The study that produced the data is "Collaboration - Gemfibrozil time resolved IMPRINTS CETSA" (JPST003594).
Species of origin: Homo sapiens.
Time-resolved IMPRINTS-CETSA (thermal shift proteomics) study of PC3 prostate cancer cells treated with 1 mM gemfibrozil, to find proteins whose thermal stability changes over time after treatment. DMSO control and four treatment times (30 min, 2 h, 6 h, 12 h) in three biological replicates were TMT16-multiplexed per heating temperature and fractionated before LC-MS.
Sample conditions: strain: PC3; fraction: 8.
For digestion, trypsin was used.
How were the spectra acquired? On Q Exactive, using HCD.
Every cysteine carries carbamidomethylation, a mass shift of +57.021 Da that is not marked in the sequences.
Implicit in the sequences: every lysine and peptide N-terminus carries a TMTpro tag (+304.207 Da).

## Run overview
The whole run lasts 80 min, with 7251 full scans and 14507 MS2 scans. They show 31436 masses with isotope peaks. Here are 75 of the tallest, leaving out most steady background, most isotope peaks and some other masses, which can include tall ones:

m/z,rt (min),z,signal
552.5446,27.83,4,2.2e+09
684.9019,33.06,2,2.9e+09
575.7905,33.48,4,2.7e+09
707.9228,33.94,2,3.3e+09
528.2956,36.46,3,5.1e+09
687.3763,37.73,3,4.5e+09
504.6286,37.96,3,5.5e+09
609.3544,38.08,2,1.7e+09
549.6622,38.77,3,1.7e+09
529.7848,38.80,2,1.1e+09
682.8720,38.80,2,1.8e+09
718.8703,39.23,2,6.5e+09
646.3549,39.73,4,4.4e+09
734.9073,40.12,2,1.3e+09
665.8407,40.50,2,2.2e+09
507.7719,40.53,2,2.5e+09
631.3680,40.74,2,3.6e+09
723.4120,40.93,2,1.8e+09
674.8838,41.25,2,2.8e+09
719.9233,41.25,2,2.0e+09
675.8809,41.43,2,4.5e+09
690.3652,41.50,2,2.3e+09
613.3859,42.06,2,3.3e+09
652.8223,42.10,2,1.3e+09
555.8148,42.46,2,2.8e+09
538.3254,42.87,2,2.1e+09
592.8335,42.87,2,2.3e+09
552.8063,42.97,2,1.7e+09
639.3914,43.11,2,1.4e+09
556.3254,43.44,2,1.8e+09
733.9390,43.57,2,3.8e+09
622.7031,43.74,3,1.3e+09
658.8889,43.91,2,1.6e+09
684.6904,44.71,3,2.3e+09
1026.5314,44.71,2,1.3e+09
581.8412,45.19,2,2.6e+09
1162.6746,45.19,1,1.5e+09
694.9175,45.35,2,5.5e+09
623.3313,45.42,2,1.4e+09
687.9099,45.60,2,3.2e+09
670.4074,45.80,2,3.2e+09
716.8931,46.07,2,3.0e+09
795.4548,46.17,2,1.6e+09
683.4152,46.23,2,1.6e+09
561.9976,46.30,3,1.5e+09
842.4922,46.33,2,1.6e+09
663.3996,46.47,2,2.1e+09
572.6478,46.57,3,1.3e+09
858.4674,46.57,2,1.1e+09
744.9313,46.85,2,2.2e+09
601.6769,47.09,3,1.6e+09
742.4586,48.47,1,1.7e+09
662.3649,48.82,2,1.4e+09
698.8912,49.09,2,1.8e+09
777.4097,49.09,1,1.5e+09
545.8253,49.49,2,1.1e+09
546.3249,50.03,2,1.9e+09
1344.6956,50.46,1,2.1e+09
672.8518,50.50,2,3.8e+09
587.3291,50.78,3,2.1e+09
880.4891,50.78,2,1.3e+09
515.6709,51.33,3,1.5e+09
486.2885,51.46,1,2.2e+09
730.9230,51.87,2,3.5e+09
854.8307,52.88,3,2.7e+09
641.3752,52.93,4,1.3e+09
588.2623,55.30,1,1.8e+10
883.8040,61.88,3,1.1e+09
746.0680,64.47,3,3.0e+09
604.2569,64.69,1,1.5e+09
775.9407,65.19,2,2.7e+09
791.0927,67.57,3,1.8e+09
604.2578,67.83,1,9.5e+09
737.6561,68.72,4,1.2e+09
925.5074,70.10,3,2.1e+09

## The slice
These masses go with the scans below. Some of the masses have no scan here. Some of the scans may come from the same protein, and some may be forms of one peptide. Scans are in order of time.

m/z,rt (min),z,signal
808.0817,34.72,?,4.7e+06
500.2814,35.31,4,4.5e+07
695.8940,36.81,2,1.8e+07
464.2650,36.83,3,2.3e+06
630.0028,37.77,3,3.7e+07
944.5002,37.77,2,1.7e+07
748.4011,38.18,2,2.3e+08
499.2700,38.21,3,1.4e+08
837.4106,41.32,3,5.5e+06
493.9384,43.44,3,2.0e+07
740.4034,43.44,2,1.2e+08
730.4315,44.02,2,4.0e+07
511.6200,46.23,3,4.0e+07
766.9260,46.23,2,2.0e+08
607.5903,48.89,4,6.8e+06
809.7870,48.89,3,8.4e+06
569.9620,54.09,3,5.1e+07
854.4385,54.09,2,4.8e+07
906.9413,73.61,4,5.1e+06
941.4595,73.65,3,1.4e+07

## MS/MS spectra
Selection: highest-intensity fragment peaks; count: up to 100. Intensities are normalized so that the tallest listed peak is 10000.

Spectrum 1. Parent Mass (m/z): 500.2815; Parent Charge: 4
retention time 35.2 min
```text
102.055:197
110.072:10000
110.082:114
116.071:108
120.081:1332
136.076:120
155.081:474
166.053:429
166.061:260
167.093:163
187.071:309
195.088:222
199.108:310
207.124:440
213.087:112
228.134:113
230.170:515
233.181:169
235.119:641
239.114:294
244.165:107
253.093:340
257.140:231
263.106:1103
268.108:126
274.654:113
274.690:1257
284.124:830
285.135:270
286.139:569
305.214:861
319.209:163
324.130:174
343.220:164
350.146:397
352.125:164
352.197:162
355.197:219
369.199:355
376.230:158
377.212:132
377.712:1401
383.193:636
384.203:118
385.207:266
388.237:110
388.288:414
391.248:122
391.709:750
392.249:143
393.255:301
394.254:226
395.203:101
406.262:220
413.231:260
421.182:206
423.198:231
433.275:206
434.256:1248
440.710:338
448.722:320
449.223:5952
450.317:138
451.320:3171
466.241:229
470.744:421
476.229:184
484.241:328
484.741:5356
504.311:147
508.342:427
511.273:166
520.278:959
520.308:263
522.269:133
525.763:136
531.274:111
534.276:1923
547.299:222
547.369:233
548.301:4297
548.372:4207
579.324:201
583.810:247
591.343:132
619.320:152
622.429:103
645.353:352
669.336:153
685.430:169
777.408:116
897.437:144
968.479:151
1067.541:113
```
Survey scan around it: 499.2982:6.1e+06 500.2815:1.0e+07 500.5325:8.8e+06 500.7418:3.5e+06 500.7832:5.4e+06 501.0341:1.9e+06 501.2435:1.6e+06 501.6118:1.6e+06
Assignment: ENPHDAVVFHPK (confident)
Protein: Porphobilinogen deaminase (HMBS, P08397)
Fragment assignments:
mz,ion
102.055,imm. E
110.072,imm. H
120.081,imm. F
187.071,internal DA
207.124,internal PH-CO
235.119,internal PH
253.093,internal HD
257.140,internal FH-CO
274.690,y2++
285.135,internal FH
286.139,internal DAV
305.214,tag ion
324.130,internal HDA
343.220,y3++
350.146,internal PHD
383.193,b4-NH3++
384.203,internal VFH
385.207,internal DAVV
391.709,b4++
406.262,a1
421.182,internal PHDA
423.198,internal HDAV
434.256,b1
440.710,b5-NH3++
449.223,b5++
451.320,y1
476.229,b6-NH3++
484.741,b6++
520.308,a2
525.763,b7-NH3++
531.274,b2-NH3
534.276,b7++
548.301,b2
548.372,y2
583.810,b8++
619.320,internal PHDAVV
645.353,b3
685.430,y3
897.437,b5
968.479,b6
1067.541,b7

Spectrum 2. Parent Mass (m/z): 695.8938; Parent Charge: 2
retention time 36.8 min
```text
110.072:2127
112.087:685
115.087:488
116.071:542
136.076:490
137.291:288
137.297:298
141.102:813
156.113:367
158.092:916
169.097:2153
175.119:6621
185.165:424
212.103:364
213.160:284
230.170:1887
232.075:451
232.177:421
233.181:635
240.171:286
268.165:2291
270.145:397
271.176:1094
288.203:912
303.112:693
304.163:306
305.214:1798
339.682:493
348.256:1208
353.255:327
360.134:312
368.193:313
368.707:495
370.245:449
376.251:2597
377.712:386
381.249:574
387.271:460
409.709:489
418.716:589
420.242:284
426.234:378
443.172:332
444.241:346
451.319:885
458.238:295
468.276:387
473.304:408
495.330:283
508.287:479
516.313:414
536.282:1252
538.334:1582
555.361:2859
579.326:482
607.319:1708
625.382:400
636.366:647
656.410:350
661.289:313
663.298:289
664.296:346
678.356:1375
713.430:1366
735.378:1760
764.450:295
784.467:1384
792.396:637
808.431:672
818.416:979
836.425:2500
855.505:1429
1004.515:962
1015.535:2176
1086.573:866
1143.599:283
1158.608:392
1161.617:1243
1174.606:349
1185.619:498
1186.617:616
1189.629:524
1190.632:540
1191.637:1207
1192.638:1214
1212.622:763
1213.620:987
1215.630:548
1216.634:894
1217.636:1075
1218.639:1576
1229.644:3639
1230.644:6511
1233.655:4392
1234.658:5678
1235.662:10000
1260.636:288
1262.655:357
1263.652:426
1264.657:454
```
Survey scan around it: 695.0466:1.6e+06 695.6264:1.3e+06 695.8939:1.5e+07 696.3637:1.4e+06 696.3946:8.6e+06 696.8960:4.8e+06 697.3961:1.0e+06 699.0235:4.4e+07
Assignment: ACAAGTPAVIR (confident)
Protein: Host cell factor 1 (HCFC1, P51610)
Fragment assignments:
mz,ion
112.087,imm. R-NH3
158.092,y1-NH3
175.119,y1
268.165,internal PAV
270.145,internal TPA
271.176,y2-NH3
288.203,y2
303.112,internal CAA
305.214,tag ion
348.256,a1
360.134,internal CAAG
370.245,y3-NH3
376.251,b1
381.249,internal PAVI
387.271,y3
508.287,a2
536.282,b2
538.334,y5-NH3
555.361,y5
579.326,a3
607.319,b3
656.410,y6
678.356,b4
713.430,y7
735.378,b5
784.467,y8
808.431,a6
818.416,b6-H2O
836.425,b6
855.505,y9
1004.515,b8
1015.535,y10

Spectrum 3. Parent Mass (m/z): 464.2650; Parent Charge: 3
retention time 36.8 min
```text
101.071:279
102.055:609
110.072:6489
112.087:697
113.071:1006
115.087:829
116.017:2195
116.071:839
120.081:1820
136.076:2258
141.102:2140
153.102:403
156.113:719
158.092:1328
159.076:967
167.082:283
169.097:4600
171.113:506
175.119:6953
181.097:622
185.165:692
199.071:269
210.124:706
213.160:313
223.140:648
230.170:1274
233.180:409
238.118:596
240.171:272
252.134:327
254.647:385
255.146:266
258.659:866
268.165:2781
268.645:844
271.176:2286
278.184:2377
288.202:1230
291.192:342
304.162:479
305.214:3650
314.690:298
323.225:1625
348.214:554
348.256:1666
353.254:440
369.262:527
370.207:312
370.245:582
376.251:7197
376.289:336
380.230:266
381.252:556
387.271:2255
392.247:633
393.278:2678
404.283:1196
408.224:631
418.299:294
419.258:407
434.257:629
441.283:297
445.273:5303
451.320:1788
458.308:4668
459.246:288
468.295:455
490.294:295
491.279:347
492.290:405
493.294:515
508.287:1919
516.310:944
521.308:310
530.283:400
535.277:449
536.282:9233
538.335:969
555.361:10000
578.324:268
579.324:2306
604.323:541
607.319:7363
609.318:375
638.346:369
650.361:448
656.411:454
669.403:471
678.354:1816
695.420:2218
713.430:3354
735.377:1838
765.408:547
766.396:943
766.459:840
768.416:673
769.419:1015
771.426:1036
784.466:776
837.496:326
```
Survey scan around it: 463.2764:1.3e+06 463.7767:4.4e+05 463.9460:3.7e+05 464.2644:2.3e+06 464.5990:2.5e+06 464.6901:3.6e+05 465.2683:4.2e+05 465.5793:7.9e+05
The same neutral mass as scan 2, at another charge and at about the same time. Recurring here: that scan's b5, y1, y2, y3, y5, y6, y7 and y8.
Assignment: ACAAGTPAVIR (confident)
Protein: Host cell factor 1 (HCFC1, P51610)
Fragment assignments:
mz,ion
112.087,imm. R-NH3
141.102,internal PA-CO
158.092,y1-NH3
159.076,internal GT
169.097,internal PA
171.113,internal AV
175.119,y1
185.165,internal VI-CO
213.160,internal VI
268.165,internal PAV
271.176,y2-NH3
278.184,y5++
288.202,y2
305.214,tag ion
348.214,y7-H2O++
348.256,a1
369.262,y3-H2O
370.245,y3-NH3
376.251,b1
381.252,internal PAVI
387.271,y3
441.283,y4-NH3
458.308,y4
508.287,a2
536.282,b2
538.335,y5-NH3
555.361,y5
579.324,a3
607.319,b3
650.361,a4
656.411,y6
678.354,b4
695.420,y7-H2O
713.430,y7
735.377,b5
766.459,y8-H2O
784.466,y8
837.496,y9-H2O

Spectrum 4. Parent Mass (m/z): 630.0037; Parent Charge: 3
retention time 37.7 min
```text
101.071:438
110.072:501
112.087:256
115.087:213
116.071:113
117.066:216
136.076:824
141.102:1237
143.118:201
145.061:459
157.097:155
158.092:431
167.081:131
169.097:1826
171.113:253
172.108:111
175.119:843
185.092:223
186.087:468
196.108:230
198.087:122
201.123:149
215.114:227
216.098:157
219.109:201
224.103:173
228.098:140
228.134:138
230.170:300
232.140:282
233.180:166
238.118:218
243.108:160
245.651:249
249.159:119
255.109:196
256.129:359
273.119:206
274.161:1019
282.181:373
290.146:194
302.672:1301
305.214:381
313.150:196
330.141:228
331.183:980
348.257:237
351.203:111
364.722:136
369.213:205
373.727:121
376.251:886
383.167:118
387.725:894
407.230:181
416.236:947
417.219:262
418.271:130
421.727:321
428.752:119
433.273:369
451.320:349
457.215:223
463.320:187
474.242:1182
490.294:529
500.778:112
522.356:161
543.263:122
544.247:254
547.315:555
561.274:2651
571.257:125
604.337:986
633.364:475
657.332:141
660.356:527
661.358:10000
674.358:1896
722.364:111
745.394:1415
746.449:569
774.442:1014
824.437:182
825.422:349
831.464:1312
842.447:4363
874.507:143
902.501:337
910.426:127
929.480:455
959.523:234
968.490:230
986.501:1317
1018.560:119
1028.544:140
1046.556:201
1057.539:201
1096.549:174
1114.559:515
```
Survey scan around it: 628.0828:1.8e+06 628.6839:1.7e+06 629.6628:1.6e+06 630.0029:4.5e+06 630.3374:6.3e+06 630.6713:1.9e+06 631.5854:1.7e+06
Assignment: AGGGGGLGAGSPALSGGQGR (confident)
Protein: Ras-related protein Rab-12 (RAB12, Q6IQ22)
Fragment assignments:
mz,ion
101.071,imm. Q
112.087,imm. R-NH3
117.066,internal GS-CO
141.102,internal PA-CO
143.118,internal GL-CO
145.061,internal GS
157.097,internal SP-CO
158.092,y1-NH3
167.081,internal SP-H2O
169.097,internal PA
171.113,internal GL
175.119,y1
185.092,internal SP
186.087,internal GQ
198.087,internal AGS-H2O
201.123,internal LS
215.114,y2-NH3
216.098,internal AGS
228.134,internal GGL
232.140,y2
238.118,internal SPA-H2O
243.108,internal GGQ
256.129,internal SPA
273.119,internal GAGS
282.181,internal PAL
305.214,tag ion
313.150,internal AGSP
330.141,internal SGGQ
348.257,a1
369.213,internal SPAL
376.251,b1
417.219,y4
421.727,y9++
433.273,b2
457.215,y5-NH3
474.242,y5
490.294,b3
543.263,y6-H2O
544.247,y6-NH3
547.315,b4
561.274,y6
604.337,b5
633.364,a6
657.332,y7-NH3
661.358,b6
674.358,y7
745.394,y8
746.449,a7
774.442,b7
824.437,y9-H2O
825.422,y9-NH3
831.464,b8
842.447,y9
874.507,a9
902.501,b9
929.480,y10
959.523,b10
968.490,y11-H2O
986.501,y11
1018.560,a11
1028.544,b11-H2O
1046.556,b11
1057.539,y12
1096.549,y13-H2O
1114.559,y13

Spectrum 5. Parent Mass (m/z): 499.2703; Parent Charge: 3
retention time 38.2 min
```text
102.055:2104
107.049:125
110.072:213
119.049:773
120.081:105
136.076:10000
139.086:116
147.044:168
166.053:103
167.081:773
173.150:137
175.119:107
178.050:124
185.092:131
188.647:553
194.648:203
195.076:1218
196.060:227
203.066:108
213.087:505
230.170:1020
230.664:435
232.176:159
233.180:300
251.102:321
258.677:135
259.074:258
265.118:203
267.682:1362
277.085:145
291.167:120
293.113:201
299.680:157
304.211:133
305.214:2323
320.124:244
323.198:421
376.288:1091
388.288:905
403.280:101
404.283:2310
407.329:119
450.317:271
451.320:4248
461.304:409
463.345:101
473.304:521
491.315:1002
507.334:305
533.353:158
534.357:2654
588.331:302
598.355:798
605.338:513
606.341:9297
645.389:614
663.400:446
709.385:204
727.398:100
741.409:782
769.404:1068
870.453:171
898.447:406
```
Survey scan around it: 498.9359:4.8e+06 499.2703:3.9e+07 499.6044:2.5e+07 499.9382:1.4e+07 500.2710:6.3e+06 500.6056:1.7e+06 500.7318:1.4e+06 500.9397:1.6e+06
Assignment: VSDYEM(ox)K (confident)
Protein: Proliferating cell nuclear antigen (PCNA, P12004)
Fragment assignments:
mz,ion
102.055,imm. E
136.076,imm. Y
203.066,internal SD
259.074,internal EM(ox)-H2O
265.118,internal YE-CO
267.682,y2-CH4SO++
277.085,internal EM(ox)
291.167,y2-NH3++
293.113,internal YE
299.680,y2++
305.214,tag ion
376.288,a1
404.283,b1
451.320,y1
473.304,b2-H2O
491.315,b2
534.357,y2-CH4SO
588.331,b3-H2O
598.355,y2
606.341,b3
663.400,y3-CH4SO
709.385,y3-H2O
727.398,y3
741.409,a4
769.404,b4
870.453,a5
898.447,b5

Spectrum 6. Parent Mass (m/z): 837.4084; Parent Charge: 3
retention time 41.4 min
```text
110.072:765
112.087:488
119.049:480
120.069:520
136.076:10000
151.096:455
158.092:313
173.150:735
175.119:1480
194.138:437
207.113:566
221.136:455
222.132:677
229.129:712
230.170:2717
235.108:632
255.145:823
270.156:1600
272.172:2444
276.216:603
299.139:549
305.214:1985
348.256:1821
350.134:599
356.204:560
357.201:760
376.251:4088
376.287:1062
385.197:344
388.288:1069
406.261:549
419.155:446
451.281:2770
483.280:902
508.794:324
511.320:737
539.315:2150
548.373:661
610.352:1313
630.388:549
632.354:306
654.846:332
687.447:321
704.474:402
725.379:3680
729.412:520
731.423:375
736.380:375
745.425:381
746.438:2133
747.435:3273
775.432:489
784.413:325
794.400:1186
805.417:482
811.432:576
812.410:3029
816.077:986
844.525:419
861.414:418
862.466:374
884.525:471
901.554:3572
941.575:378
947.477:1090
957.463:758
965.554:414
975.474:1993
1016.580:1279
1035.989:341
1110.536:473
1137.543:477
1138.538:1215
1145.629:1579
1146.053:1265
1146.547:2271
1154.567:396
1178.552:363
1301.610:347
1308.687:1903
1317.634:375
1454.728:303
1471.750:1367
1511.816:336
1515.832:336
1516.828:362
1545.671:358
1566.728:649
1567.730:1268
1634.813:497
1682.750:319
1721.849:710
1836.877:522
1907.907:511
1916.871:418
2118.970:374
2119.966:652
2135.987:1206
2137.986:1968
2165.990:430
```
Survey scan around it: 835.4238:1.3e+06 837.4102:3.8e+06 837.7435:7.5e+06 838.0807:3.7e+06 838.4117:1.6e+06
Assignment: AYADSYYYEDGGM(ox)KPR (confident)
Protein: Coiled-coil domain-containing protein 50 (CCDC50, Q8IVM0)
Fragment assignments:
mz,ion
112.087,imm. R-NH3
136.076,imm. Y
158.092,y1-NH3
175.119,y1
255.145,y2-NH3
272.172,y2
305.214,tag ion
348.256,a1
350.134,internal YAD
376.251,b1
451.281,y6-CH4SO++
483.280,y6++
511.320,a2
539.315,b2
610.352,b3
687.447,y3-NH3
704.474,y3
725.379,b4
784.413,a5
794.400,b5-H2O
812.410,b5
816.077,precursor-CH4SO+++
901.554,y6-CH4SO
947.477,a6
957.463,b6-H2O
965.554,y6
975.474,b6
1016.580,y7-CH4SO
1110.536,a7
1138.538,b7
1145.629,y8-CH4SO
1301.610,b8
1308.687,y9-CH4SO
1471.750,y10-CH4SO
1545.671,b10
1634.813,y11-CH4SO
1721.849,y12-CH4SO
1836.877,y13-CH4SO
1907.907,y14-CH4SO

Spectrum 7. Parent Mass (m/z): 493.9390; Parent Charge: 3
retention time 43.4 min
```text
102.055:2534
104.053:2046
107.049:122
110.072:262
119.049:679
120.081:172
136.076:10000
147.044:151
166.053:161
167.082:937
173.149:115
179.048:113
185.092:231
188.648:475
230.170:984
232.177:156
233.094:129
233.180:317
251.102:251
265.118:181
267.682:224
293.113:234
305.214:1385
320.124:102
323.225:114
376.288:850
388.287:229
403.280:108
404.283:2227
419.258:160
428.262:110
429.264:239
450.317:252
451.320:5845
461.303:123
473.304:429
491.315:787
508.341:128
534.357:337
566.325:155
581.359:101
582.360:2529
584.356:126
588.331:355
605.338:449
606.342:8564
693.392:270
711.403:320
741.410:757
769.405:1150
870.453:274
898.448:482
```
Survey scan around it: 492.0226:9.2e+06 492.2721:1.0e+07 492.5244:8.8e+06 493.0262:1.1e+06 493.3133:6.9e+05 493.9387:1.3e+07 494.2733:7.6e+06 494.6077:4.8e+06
Relative to scan 5, the neutral mass is about 15.99 Da lighter. The peaks in common include scan 5's b1, b2, b3, b4, b5 and y1. Shifted by that mass: that scan's y2 to 582.360, y3 to 711.403.
Assignment: VSDYEMK (confident)
Protein: Proliferating cell nuclear antigen (PCNA, P12004)
Fragment assignments:
mz,ion
102.055,imm. E
104.053,imm. M
136.076,imm. Y
265.118,internal YE-CO
293.113,internal YE
305.214,tag ion
376.288,a1
404.283,b1
451.320,y1
473.304,b2-H2O
491.315,b2
582.360,y2
588.331,b3-H2O
606.342,b3
693.392,y3-H2O
711.403,y3
741.410,a4
769.405,b4
870.453,a5
898.448,b5

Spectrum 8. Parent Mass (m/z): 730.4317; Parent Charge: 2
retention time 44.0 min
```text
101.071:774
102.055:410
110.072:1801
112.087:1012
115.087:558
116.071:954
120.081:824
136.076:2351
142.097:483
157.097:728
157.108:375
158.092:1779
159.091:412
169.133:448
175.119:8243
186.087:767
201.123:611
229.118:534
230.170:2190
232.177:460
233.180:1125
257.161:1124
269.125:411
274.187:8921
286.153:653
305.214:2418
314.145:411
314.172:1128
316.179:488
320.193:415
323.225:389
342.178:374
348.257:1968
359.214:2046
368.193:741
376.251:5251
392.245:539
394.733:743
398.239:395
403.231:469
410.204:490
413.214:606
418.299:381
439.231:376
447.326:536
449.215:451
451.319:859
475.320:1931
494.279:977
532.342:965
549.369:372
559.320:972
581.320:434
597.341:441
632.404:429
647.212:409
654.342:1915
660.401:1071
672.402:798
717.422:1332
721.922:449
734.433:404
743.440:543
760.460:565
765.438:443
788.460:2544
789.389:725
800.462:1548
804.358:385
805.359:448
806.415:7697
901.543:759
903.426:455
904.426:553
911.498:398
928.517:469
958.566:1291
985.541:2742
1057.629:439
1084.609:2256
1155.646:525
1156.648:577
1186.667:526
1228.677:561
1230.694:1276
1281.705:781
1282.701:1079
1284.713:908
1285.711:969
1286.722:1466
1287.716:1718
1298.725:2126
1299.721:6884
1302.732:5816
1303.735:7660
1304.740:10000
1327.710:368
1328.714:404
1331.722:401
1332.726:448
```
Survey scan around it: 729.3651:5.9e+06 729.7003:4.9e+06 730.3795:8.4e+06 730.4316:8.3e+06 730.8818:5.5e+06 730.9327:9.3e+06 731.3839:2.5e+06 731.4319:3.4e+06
Assignment: AVGQGALGVEVR (confident)
Protein: Porphobilinogen deaminase (HMBS, P08397)
Fragment assignments:
mz,ion
101.071,imm. Q
102.055,imm. E
112.087,imm. R-NH3
157.108,y1-H2O
158.092,y1-NH3
175.119,y1
257.161,y2-NH3
274.187,y2
305.214,tag ion
314.145,internal GQGA
342.178,internal VGQG
348.257,a1
376.251,b1
403.231,y3
447.326,a2
475.320,b2
532.342,b3
559.320,y5
632.404,a4
660.401,b4
672.402,y6
717.422,b5
721.922,precursor-NH3++
743.440,y7
760.460,a6
788.460,b6
800.462,y8
901.543,b7
911.498,y9-NH3
928.517,y9
958.566,b8
985.541,y10
1057.629,b9
1084.609,y11
1186.667,b10

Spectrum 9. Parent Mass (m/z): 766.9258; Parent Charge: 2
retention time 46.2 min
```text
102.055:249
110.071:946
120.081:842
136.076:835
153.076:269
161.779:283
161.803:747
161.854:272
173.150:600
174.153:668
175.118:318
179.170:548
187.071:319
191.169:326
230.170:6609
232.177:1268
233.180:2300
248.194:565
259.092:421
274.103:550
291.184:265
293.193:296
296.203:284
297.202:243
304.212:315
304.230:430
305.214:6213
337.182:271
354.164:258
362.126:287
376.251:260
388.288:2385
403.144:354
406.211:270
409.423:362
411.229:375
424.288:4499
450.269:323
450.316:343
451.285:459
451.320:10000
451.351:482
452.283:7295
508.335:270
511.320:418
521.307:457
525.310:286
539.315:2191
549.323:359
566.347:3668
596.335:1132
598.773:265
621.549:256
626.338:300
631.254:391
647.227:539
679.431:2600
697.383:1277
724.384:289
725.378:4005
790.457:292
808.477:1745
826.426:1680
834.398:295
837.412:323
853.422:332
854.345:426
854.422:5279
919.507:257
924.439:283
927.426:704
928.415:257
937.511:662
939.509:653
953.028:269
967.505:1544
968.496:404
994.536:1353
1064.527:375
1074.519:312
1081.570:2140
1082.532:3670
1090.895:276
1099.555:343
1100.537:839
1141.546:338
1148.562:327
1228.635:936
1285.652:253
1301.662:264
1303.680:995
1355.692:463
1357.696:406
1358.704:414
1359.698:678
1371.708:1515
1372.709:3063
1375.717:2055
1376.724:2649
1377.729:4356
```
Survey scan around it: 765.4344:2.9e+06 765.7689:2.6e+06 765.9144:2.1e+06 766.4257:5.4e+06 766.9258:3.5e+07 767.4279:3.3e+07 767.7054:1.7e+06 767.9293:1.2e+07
Assignment: FSGEELDK (confident)
Protein: Alpha-2-macroglobulin receptor-associated protein (LRPAP1, P30533)
Fragment assignments:
mz,ion
102.055,imm. E
120.081,imm. F
187.071,internal GE
259.092,internal EE
274.103,internal SGE
305.214,tag ion
403.144,internal SGEE
424.288,a1
451.320,y1
452.283,b1
511.320,a2
521.307,b2-H2O
539.315,b2
549.323,y2-NH3
566.347,y2
596.335,b3
679.431,y3
697.383,a4
725.378,b4
790.457,y4-H2O
808.477,y4
826.426,a5
854.422,b5
919.507,y5-H2O
937.511,y5
939.509,a6
967.505,b6
994.536,y6
1064.527,b7-H2O
1081.570,y7
1082.532,b7

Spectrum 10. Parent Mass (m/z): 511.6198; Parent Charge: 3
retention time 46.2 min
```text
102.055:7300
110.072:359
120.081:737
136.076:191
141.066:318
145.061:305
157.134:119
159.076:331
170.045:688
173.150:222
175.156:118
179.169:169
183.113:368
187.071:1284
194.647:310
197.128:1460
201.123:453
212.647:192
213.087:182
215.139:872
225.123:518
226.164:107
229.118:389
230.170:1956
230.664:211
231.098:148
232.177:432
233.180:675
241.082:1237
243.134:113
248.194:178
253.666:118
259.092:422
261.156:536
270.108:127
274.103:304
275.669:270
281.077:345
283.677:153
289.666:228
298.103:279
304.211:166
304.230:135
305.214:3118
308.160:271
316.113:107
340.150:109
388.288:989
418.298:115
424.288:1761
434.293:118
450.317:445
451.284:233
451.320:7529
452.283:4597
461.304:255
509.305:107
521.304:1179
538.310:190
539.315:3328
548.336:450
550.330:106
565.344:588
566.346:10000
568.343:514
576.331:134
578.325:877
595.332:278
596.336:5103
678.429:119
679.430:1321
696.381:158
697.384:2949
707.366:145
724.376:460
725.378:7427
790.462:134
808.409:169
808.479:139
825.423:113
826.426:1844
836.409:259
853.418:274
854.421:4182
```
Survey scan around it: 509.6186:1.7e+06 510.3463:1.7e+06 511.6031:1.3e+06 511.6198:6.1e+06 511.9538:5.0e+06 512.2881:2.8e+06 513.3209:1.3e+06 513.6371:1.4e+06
Same neutral mass as scan 9, in a different charge state and at about the same time. The peaks in common include that scan's b2, b3, b4, b5, y1, y2, y3 and y4.
Assignment: FSGEELDK (confident)
Protein: Alpha-2-macroglobulin receptor-associated protein (LRPAP1, P30533)
Fragment assignments:
mz,ion
102.055,imm. E
120.081,imm. F
145.061,internal SG
159.076,internal GE-CO
187.071,internal GE
201.123,internal LD-CO
215.139,internal EL-CO
225.123,internal EL-H2O
226.164,y1++
229.118,internal LD
231.098,internal EE-CO
241.082,internal EE-H2O
243.134,internal EL
259.092,internal EE
274.103,internal SGE
283.677,y2++
298.103,internal GEE-H2O
305.214,tag ion
316.113,internal GEE
424.288,a1
434.293,y1-NH3
451.320,y1
452.283,b1
521.304,b2-H2O
539.315,b2
548.336,y2-H2O
566.346,y2
568.343,a3
578.325,b3-H2O
596.336,b3
679.430,y3
697.384,a4
707.366,b4-H2O
725.378,b4
790.462,y4-H2O
808.479,y4
826.426,a5
836.409,b5-H2O
854.421,b5

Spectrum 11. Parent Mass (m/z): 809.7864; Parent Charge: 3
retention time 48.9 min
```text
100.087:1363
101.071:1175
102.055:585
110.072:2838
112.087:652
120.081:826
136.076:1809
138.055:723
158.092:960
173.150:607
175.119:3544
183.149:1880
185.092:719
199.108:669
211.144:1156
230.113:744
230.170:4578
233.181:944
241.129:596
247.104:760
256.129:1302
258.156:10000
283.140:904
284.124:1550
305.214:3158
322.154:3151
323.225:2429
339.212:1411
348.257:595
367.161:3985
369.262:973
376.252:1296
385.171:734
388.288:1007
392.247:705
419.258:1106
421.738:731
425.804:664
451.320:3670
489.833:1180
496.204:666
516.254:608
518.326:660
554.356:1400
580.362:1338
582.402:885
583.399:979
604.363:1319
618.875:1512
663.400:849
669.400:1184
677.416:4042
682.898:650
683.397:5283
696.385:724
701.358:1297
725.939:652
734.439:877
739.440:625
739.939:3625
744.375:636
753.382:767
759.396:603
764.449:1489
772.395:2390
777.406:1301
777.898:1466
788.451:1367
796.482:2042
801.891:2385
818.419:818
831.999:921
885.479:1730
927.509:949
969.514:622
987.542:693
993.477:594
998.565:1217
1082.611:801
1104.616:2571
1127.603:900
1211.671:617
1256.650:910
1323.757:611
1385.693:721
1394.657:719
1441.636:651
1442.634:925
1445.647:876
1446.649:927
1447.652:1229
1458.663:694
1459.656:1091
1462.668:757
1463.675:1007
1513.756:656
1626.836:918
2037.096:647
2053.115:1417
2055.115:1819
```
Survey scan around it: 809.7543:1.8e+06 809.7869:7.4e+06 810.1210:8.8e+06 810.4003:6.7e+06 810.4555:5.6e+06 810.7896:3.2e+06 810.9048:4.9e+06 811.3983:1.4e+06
Assignment: KLQEEELLATQVDM(ox)R (confident)
Protein: Coiled-coil domain-containing protein 50 (CCDC50, Q8IVM0)
Fragment assignments:
mz,ion
101.071,imm. Q
102.055,imm. E
112.087,imm. R-NH3
158.092,y1-NH3
175.119,y1
258.156,y2-CH4SO
305.214,tag ion
322.154,y2
369.262,b1++
425.804,b2++
489.833,b3++
554.356,b4++
618.875,b5++
683.397,b6++
701.358,y6-CH4SO
739.939,b7++
772.395,y7-CH4SO
788.451,precursor-CH4SO+++
796.482,b8++
831.999,b9++
885.479,y8-CH4SO
998.565,y9-CH4SO
1127.603,y10-CH4SO
1256.650,y11-CH4SO
1385.693,y12-CH4SO
1513.756,y13-CH4SO
1626.836,y14-CH4SO

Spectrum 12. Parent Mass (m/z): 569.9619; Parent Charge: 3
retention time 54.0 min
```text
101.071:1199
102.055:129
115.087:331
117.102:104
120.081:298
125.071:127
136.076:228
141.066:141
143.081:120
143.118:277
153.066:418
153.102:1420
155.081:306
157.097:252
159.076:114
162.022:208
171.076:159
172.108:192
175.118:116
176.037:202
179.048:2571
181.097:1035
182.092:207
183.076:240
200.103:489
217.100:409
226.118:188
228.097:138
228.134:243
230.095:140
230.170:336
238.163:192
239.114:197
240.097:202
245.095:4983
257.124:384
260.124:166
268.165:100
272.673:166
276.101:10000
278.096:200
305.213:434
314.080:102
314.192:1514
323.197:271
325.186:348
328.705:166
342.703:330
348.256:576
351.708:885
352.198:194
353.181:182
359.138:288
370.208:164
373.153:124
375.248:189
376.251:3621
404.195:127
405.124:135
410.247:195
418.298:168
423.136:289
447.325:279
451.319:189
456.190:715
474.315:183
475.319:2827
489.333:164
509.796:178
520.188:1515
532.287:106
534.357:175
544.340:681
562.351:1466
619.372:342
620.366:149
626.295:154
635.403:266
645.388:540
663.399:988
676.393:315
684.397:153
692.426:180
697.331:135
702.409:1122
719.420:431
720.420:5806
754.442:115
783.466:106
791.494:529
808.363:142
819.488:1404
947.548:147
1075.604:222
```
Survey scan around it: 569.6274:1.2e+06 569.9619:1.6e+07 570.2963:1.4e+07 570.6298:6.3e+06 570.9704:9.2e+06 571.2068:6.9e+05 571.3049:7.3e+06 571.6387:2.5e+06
Assignment: AVSTGVQAGIPM(ox)PC (confident)
Protein: 6-phosphogluconate dehydrogenase, decarboxylating (PGD, P52209)
Fragment assignments:
mz,ion
101.071,imm. Q
141.066,internal TG-H2O
157.097,internal GV
159.076,internal TG
172.108,internal QA-CO
179.048,y1
200.103,internal QA
217.100,internal PM(ox)-CO
228.134,internal VQ
245.095,internal PM(ox)
257.124,internal QAG
268.165,internal GIP
276.101,y2
305.213,tag ion
348.256,a1
359.138,y3-CH4SO
370.208,internal QAGI
376.251,b1
405.124,y3-H2O
423.136,y3
447.325,a2
456.190,y4-CH4SO
475.319,b2
520.188,y4
534.357,a3
544.340,b3-H2O
562.351,b3
626.295,y6-CH4SO
635.403,a4
645.388,b4-H2O
663.399,b4
692.426,a5
697.331,y7-CH4SO
702.409,b5-H2O
720.420,b5
791.494,a6
819.488,b6
947.548,b7
1075.604,b9

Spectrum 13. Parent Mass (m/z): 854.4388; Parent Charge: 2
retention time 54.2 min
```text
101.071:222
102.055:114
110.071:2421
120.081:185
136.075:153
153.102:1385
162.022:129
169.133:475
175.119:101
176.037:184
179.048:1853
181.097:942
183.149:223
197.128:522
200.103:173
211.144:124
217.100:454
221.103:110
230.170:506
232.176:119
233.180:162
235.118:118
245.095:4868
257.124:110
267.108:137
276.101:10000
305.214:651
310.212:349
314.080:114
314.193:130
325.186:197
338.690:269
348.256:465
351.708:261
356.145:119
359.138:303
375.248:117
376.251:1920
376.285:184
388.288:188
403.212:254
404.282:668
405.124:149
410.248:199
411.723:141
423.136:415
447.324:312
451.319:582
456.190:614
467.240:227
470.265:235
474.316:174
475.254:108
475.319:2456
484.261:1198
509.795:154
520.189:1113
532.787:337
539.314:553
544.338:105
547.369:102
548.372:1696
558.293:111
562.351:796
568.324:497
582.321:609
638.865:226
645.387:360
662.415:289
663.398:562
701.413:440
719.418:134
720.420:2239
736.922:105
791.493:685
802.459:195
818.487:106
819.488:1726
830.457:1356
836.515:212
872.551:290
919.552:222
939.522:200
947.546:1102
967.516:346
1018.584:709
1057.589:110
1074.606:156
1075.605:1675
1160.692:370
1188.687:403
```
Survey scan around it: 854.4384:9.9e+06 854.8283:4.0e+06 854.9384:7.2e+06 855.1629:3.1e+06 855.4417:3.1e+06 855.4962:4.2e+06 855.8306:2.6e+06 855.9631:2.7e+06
Same neutral mass as scan 12, at another charge and at about the same time. Shared peaks include that scan's b5, b6, b7, b9, y1, y2, y3 and y4.
Assignment: AVSTGVQAGIPM(ox)PC (confident)
Protein: 6-phosphogluconate dehydrogenase, decarboxylating (PGD, P52209)
Fragment assignments:
mz,ion
101.071,imm. Q
179.048,y1
183.149,internal IP-CO
200.103,internal QA
211.144,internal IP
217.100,internal PM(ox)-CO
245.095,internal PM(ox)
257.124,internal QAG
276.101,y2
305.214,tag ion
348.256,a1
359.138,y3-CH4SO
376.251,b1
405.124,y3-H2O
423.136,y3
447.324,a2
456.190,y4-CH4SO
475.319,b2
520.189,y4
544.338,b3-H2O
562.351,b3
645.387,b4-H2O
663.398,b4
720.420,b5
791.493,a6
819.488,b6
919.552,a7
947.546,b7
1018.584,b8
1057.589,b9-H2O
1075.605,b9
1160.692,a10
1188.687,b10

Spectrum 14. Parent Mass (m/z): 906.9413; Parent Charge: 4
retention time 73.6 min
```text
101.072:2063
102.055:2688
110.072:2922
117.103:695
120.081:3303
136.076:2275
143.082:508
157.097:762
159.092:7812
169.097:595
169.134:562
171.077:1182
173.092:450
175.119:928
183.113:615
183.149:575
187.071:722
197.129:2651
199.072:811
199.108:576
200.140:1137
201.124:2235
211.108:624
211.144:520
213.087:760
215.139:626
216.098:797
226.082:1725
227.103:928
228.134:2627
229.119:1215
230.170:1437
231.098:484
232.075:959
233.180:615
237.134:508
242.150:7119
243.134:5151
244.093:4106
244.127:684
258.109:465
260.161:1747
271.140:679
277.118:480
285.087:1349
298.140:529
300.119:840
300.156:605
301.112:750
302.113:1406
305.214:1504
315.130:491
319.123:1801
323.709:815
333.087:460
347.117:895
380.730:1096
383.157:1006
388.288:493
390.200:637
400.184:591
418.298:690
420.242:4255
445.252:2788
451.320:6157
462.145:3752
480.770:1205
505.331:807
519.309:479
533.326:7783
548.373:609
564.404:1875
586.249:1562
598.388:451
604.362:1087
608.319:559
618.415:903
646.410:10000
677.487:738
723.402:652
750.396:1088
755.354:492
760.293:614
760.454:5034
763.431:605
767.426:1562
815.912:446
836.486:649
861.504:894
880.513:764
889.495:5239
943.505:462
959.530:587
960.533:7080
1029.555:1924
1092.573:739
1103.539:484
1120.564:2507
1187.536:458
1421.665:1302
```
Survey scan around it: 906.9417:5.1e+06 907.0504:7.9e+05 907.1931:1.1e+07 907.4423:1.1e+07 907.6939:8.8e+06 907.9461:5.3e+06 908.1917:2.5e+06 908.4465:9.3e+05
Assignment: DLINEACWDISSSGVNLQSM(ox)DSSHVSLVQL (probable)
Protein: Proliferating cell nuclear antigen (PCNA, P12004)
Fragment assignments:
mz,ion
101.072,imm. Q
102.055,imm. E
110.072,imm. H
159.092,imm. W
242.150,y2-H2O
243.134,y2-NH3
244.127,internal SGV
260.161,y2
271.140,internal GVN
305.214,tag ion
315.130,internal NEA
319.123,internal SSSG
420.242,b1
462.145,internal CWD
505.331,a2
533.326,b2
618.415,a3
646.410,b3
760.454,b4
861.504,a5
889.495,b5
943.505,b6-NH3
960.533,b6
1092.573,a7
1103.539,b7-NH3
1120.564,b7
1421.665,b9

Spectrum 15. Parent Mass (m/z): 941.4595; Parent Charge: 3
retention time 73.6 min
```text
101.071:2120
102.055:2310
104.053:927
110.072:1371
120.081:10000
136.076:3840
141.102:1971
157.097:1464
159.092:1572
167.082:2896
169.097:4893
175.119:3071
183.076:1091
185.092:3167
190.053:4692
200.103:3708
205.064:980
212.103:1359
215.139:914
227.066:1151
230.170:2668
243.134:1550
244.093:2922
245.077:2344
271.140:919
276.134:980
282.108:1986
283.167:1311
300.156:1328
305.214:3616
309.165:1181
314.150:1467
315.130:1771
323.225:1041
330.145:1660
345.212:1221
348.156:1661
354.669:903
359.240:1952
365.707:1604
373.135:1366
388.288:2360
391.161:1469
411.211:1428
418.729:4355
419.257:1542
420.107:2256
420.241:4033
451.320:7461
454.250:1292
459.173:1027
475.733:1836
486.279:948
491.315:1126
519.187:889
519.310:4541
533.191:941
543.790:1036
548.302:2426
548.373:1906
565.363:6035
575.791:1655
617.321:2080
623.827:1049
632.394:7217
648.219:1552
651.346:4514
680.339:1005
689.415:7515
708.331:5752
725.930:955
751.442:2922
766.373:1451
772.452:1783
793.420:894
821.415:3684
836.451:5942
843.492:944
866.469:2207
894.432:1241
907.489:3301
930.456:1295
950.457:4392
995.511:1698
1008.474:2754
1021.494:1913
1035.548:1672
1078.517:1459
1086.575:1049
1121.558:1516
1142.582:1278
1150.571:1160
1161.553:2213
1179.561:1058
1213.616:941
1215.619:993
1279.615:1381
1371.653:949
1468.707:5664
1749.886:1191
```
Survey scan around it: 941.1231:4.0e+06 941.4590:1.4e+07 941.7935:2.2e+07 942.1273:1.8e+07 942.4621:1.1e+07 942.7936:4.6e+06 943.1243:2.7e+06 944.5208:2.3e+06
Assignment: DVLGM(ox)AQDEMAQAFEDWNK (confident)
Protein: 6-phosphogluconate dehydrogenase, decarboxylating (PGD, P52209)
Fragment assignments:
mz,ion
101.071,imm. Q
102.055,imm. E
104.053,imm. M
120.081,imm. F
159.092,imm. W
271.140,internal AQA
305.214,tag ion
315.130,internal AQD
330.145,internal AFE-H2O
348.156,internal AFE
373.135,internal QDE
420.241,b1
451.320,y1
491.315,a2
519.310,b2
565.363,y2
632.394,b3
689.415,b4
751.442,y3
772.452,b5-CH4SO
836.451,b5
843.492,b6-CH4SO
866.469,y4
907.489,b6
995.511,y5
1035.548,b7
1086.575,b8-CH4SO
1142.582,y6
1150.571,b8
1213.616,y7
1215.619,b9-CH4SO
1279.615,b9

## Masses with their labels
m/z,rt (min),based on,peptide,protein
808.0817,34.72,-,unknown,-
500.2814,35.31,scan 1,ENPHDAVVFHPK,HMBS
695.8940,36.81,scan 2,ACAAGTPAVIR,HCFC1
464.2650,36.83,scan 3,ACAAGTPAVIR,HCFC1
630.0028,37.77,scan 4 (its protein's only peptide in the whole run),AGGGGGLGAGSPALSGGQGR,RAB12 (rests on one peptide)
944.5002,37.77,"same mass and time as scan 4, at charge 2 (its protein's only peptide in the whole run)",AGGGGGLGAGSPALSGGQGR,RAB12 (rests on one peptide)
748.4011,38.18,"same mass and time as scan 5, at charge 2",VSDYEM(ox)K,PCNA
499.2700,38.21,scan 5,VSDYEM(ox)K,PCNA
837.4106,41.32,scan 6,AYADSYYYEDGGM(ox)KPR,CCDC50
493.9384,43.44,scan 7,VSDYEMK,PCNA
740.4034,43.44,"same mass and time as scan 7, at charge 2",VSDYEMK,PCNA
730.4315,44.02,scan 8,AVGQGALGVEVR,HMBS
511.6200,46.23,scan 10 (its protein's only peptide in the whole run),FSGEELDK,LRPAP1 (rests on one peptide)
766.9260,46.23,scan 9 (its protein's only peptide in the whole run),FSGEELDK,LRPAP1 (rests on one peptide)
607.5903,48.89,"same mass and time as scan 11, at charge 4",KLQEEELLATQVDM(ox)R,CCDC50
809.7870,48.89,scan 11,KLQEEELLATQVDM(ox)R,CCDC50
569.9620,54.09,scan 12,AVSTGVQAGIPM(ox)PC,PGD
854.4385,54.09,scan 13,AVSTGVQAGIPM(ox)PC,PGD
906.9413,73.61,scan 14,DLINEACWDISSSGVNLQSM(ox)DSSHVSLVQL,PCNA
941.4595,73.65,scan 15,DVLGM(ox)AQDEMAQAFEDWNK,PGD

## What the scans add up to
- Scans 1 and 8: 2 peptides of Porphobilinogen deaminase (HMBS, P08397). These scans cover residues 117-128 and 214-225 of its 361 residues.
- Scans 5, 7 and 14: 2 peptides of Proliferating cell nuclear antigen (PCNA, P12004). These scans cover residues 21-50 and 111-117 of its 261 residues.
- Scans 6 and 11: 2 peptides of Coiled-coil domain-containing protein 50 (CCDC50, Q8IVM0). These scans cover residues 139-154 and 181-195 of its 306 residues.
- Scans 12, 13 and 15: 2 peptides of 6-phosphogluconate dehydrogenase, decarboxylating (PGD, P52209). These scans cover residues 207-225 and 409-422 of its 483 residues.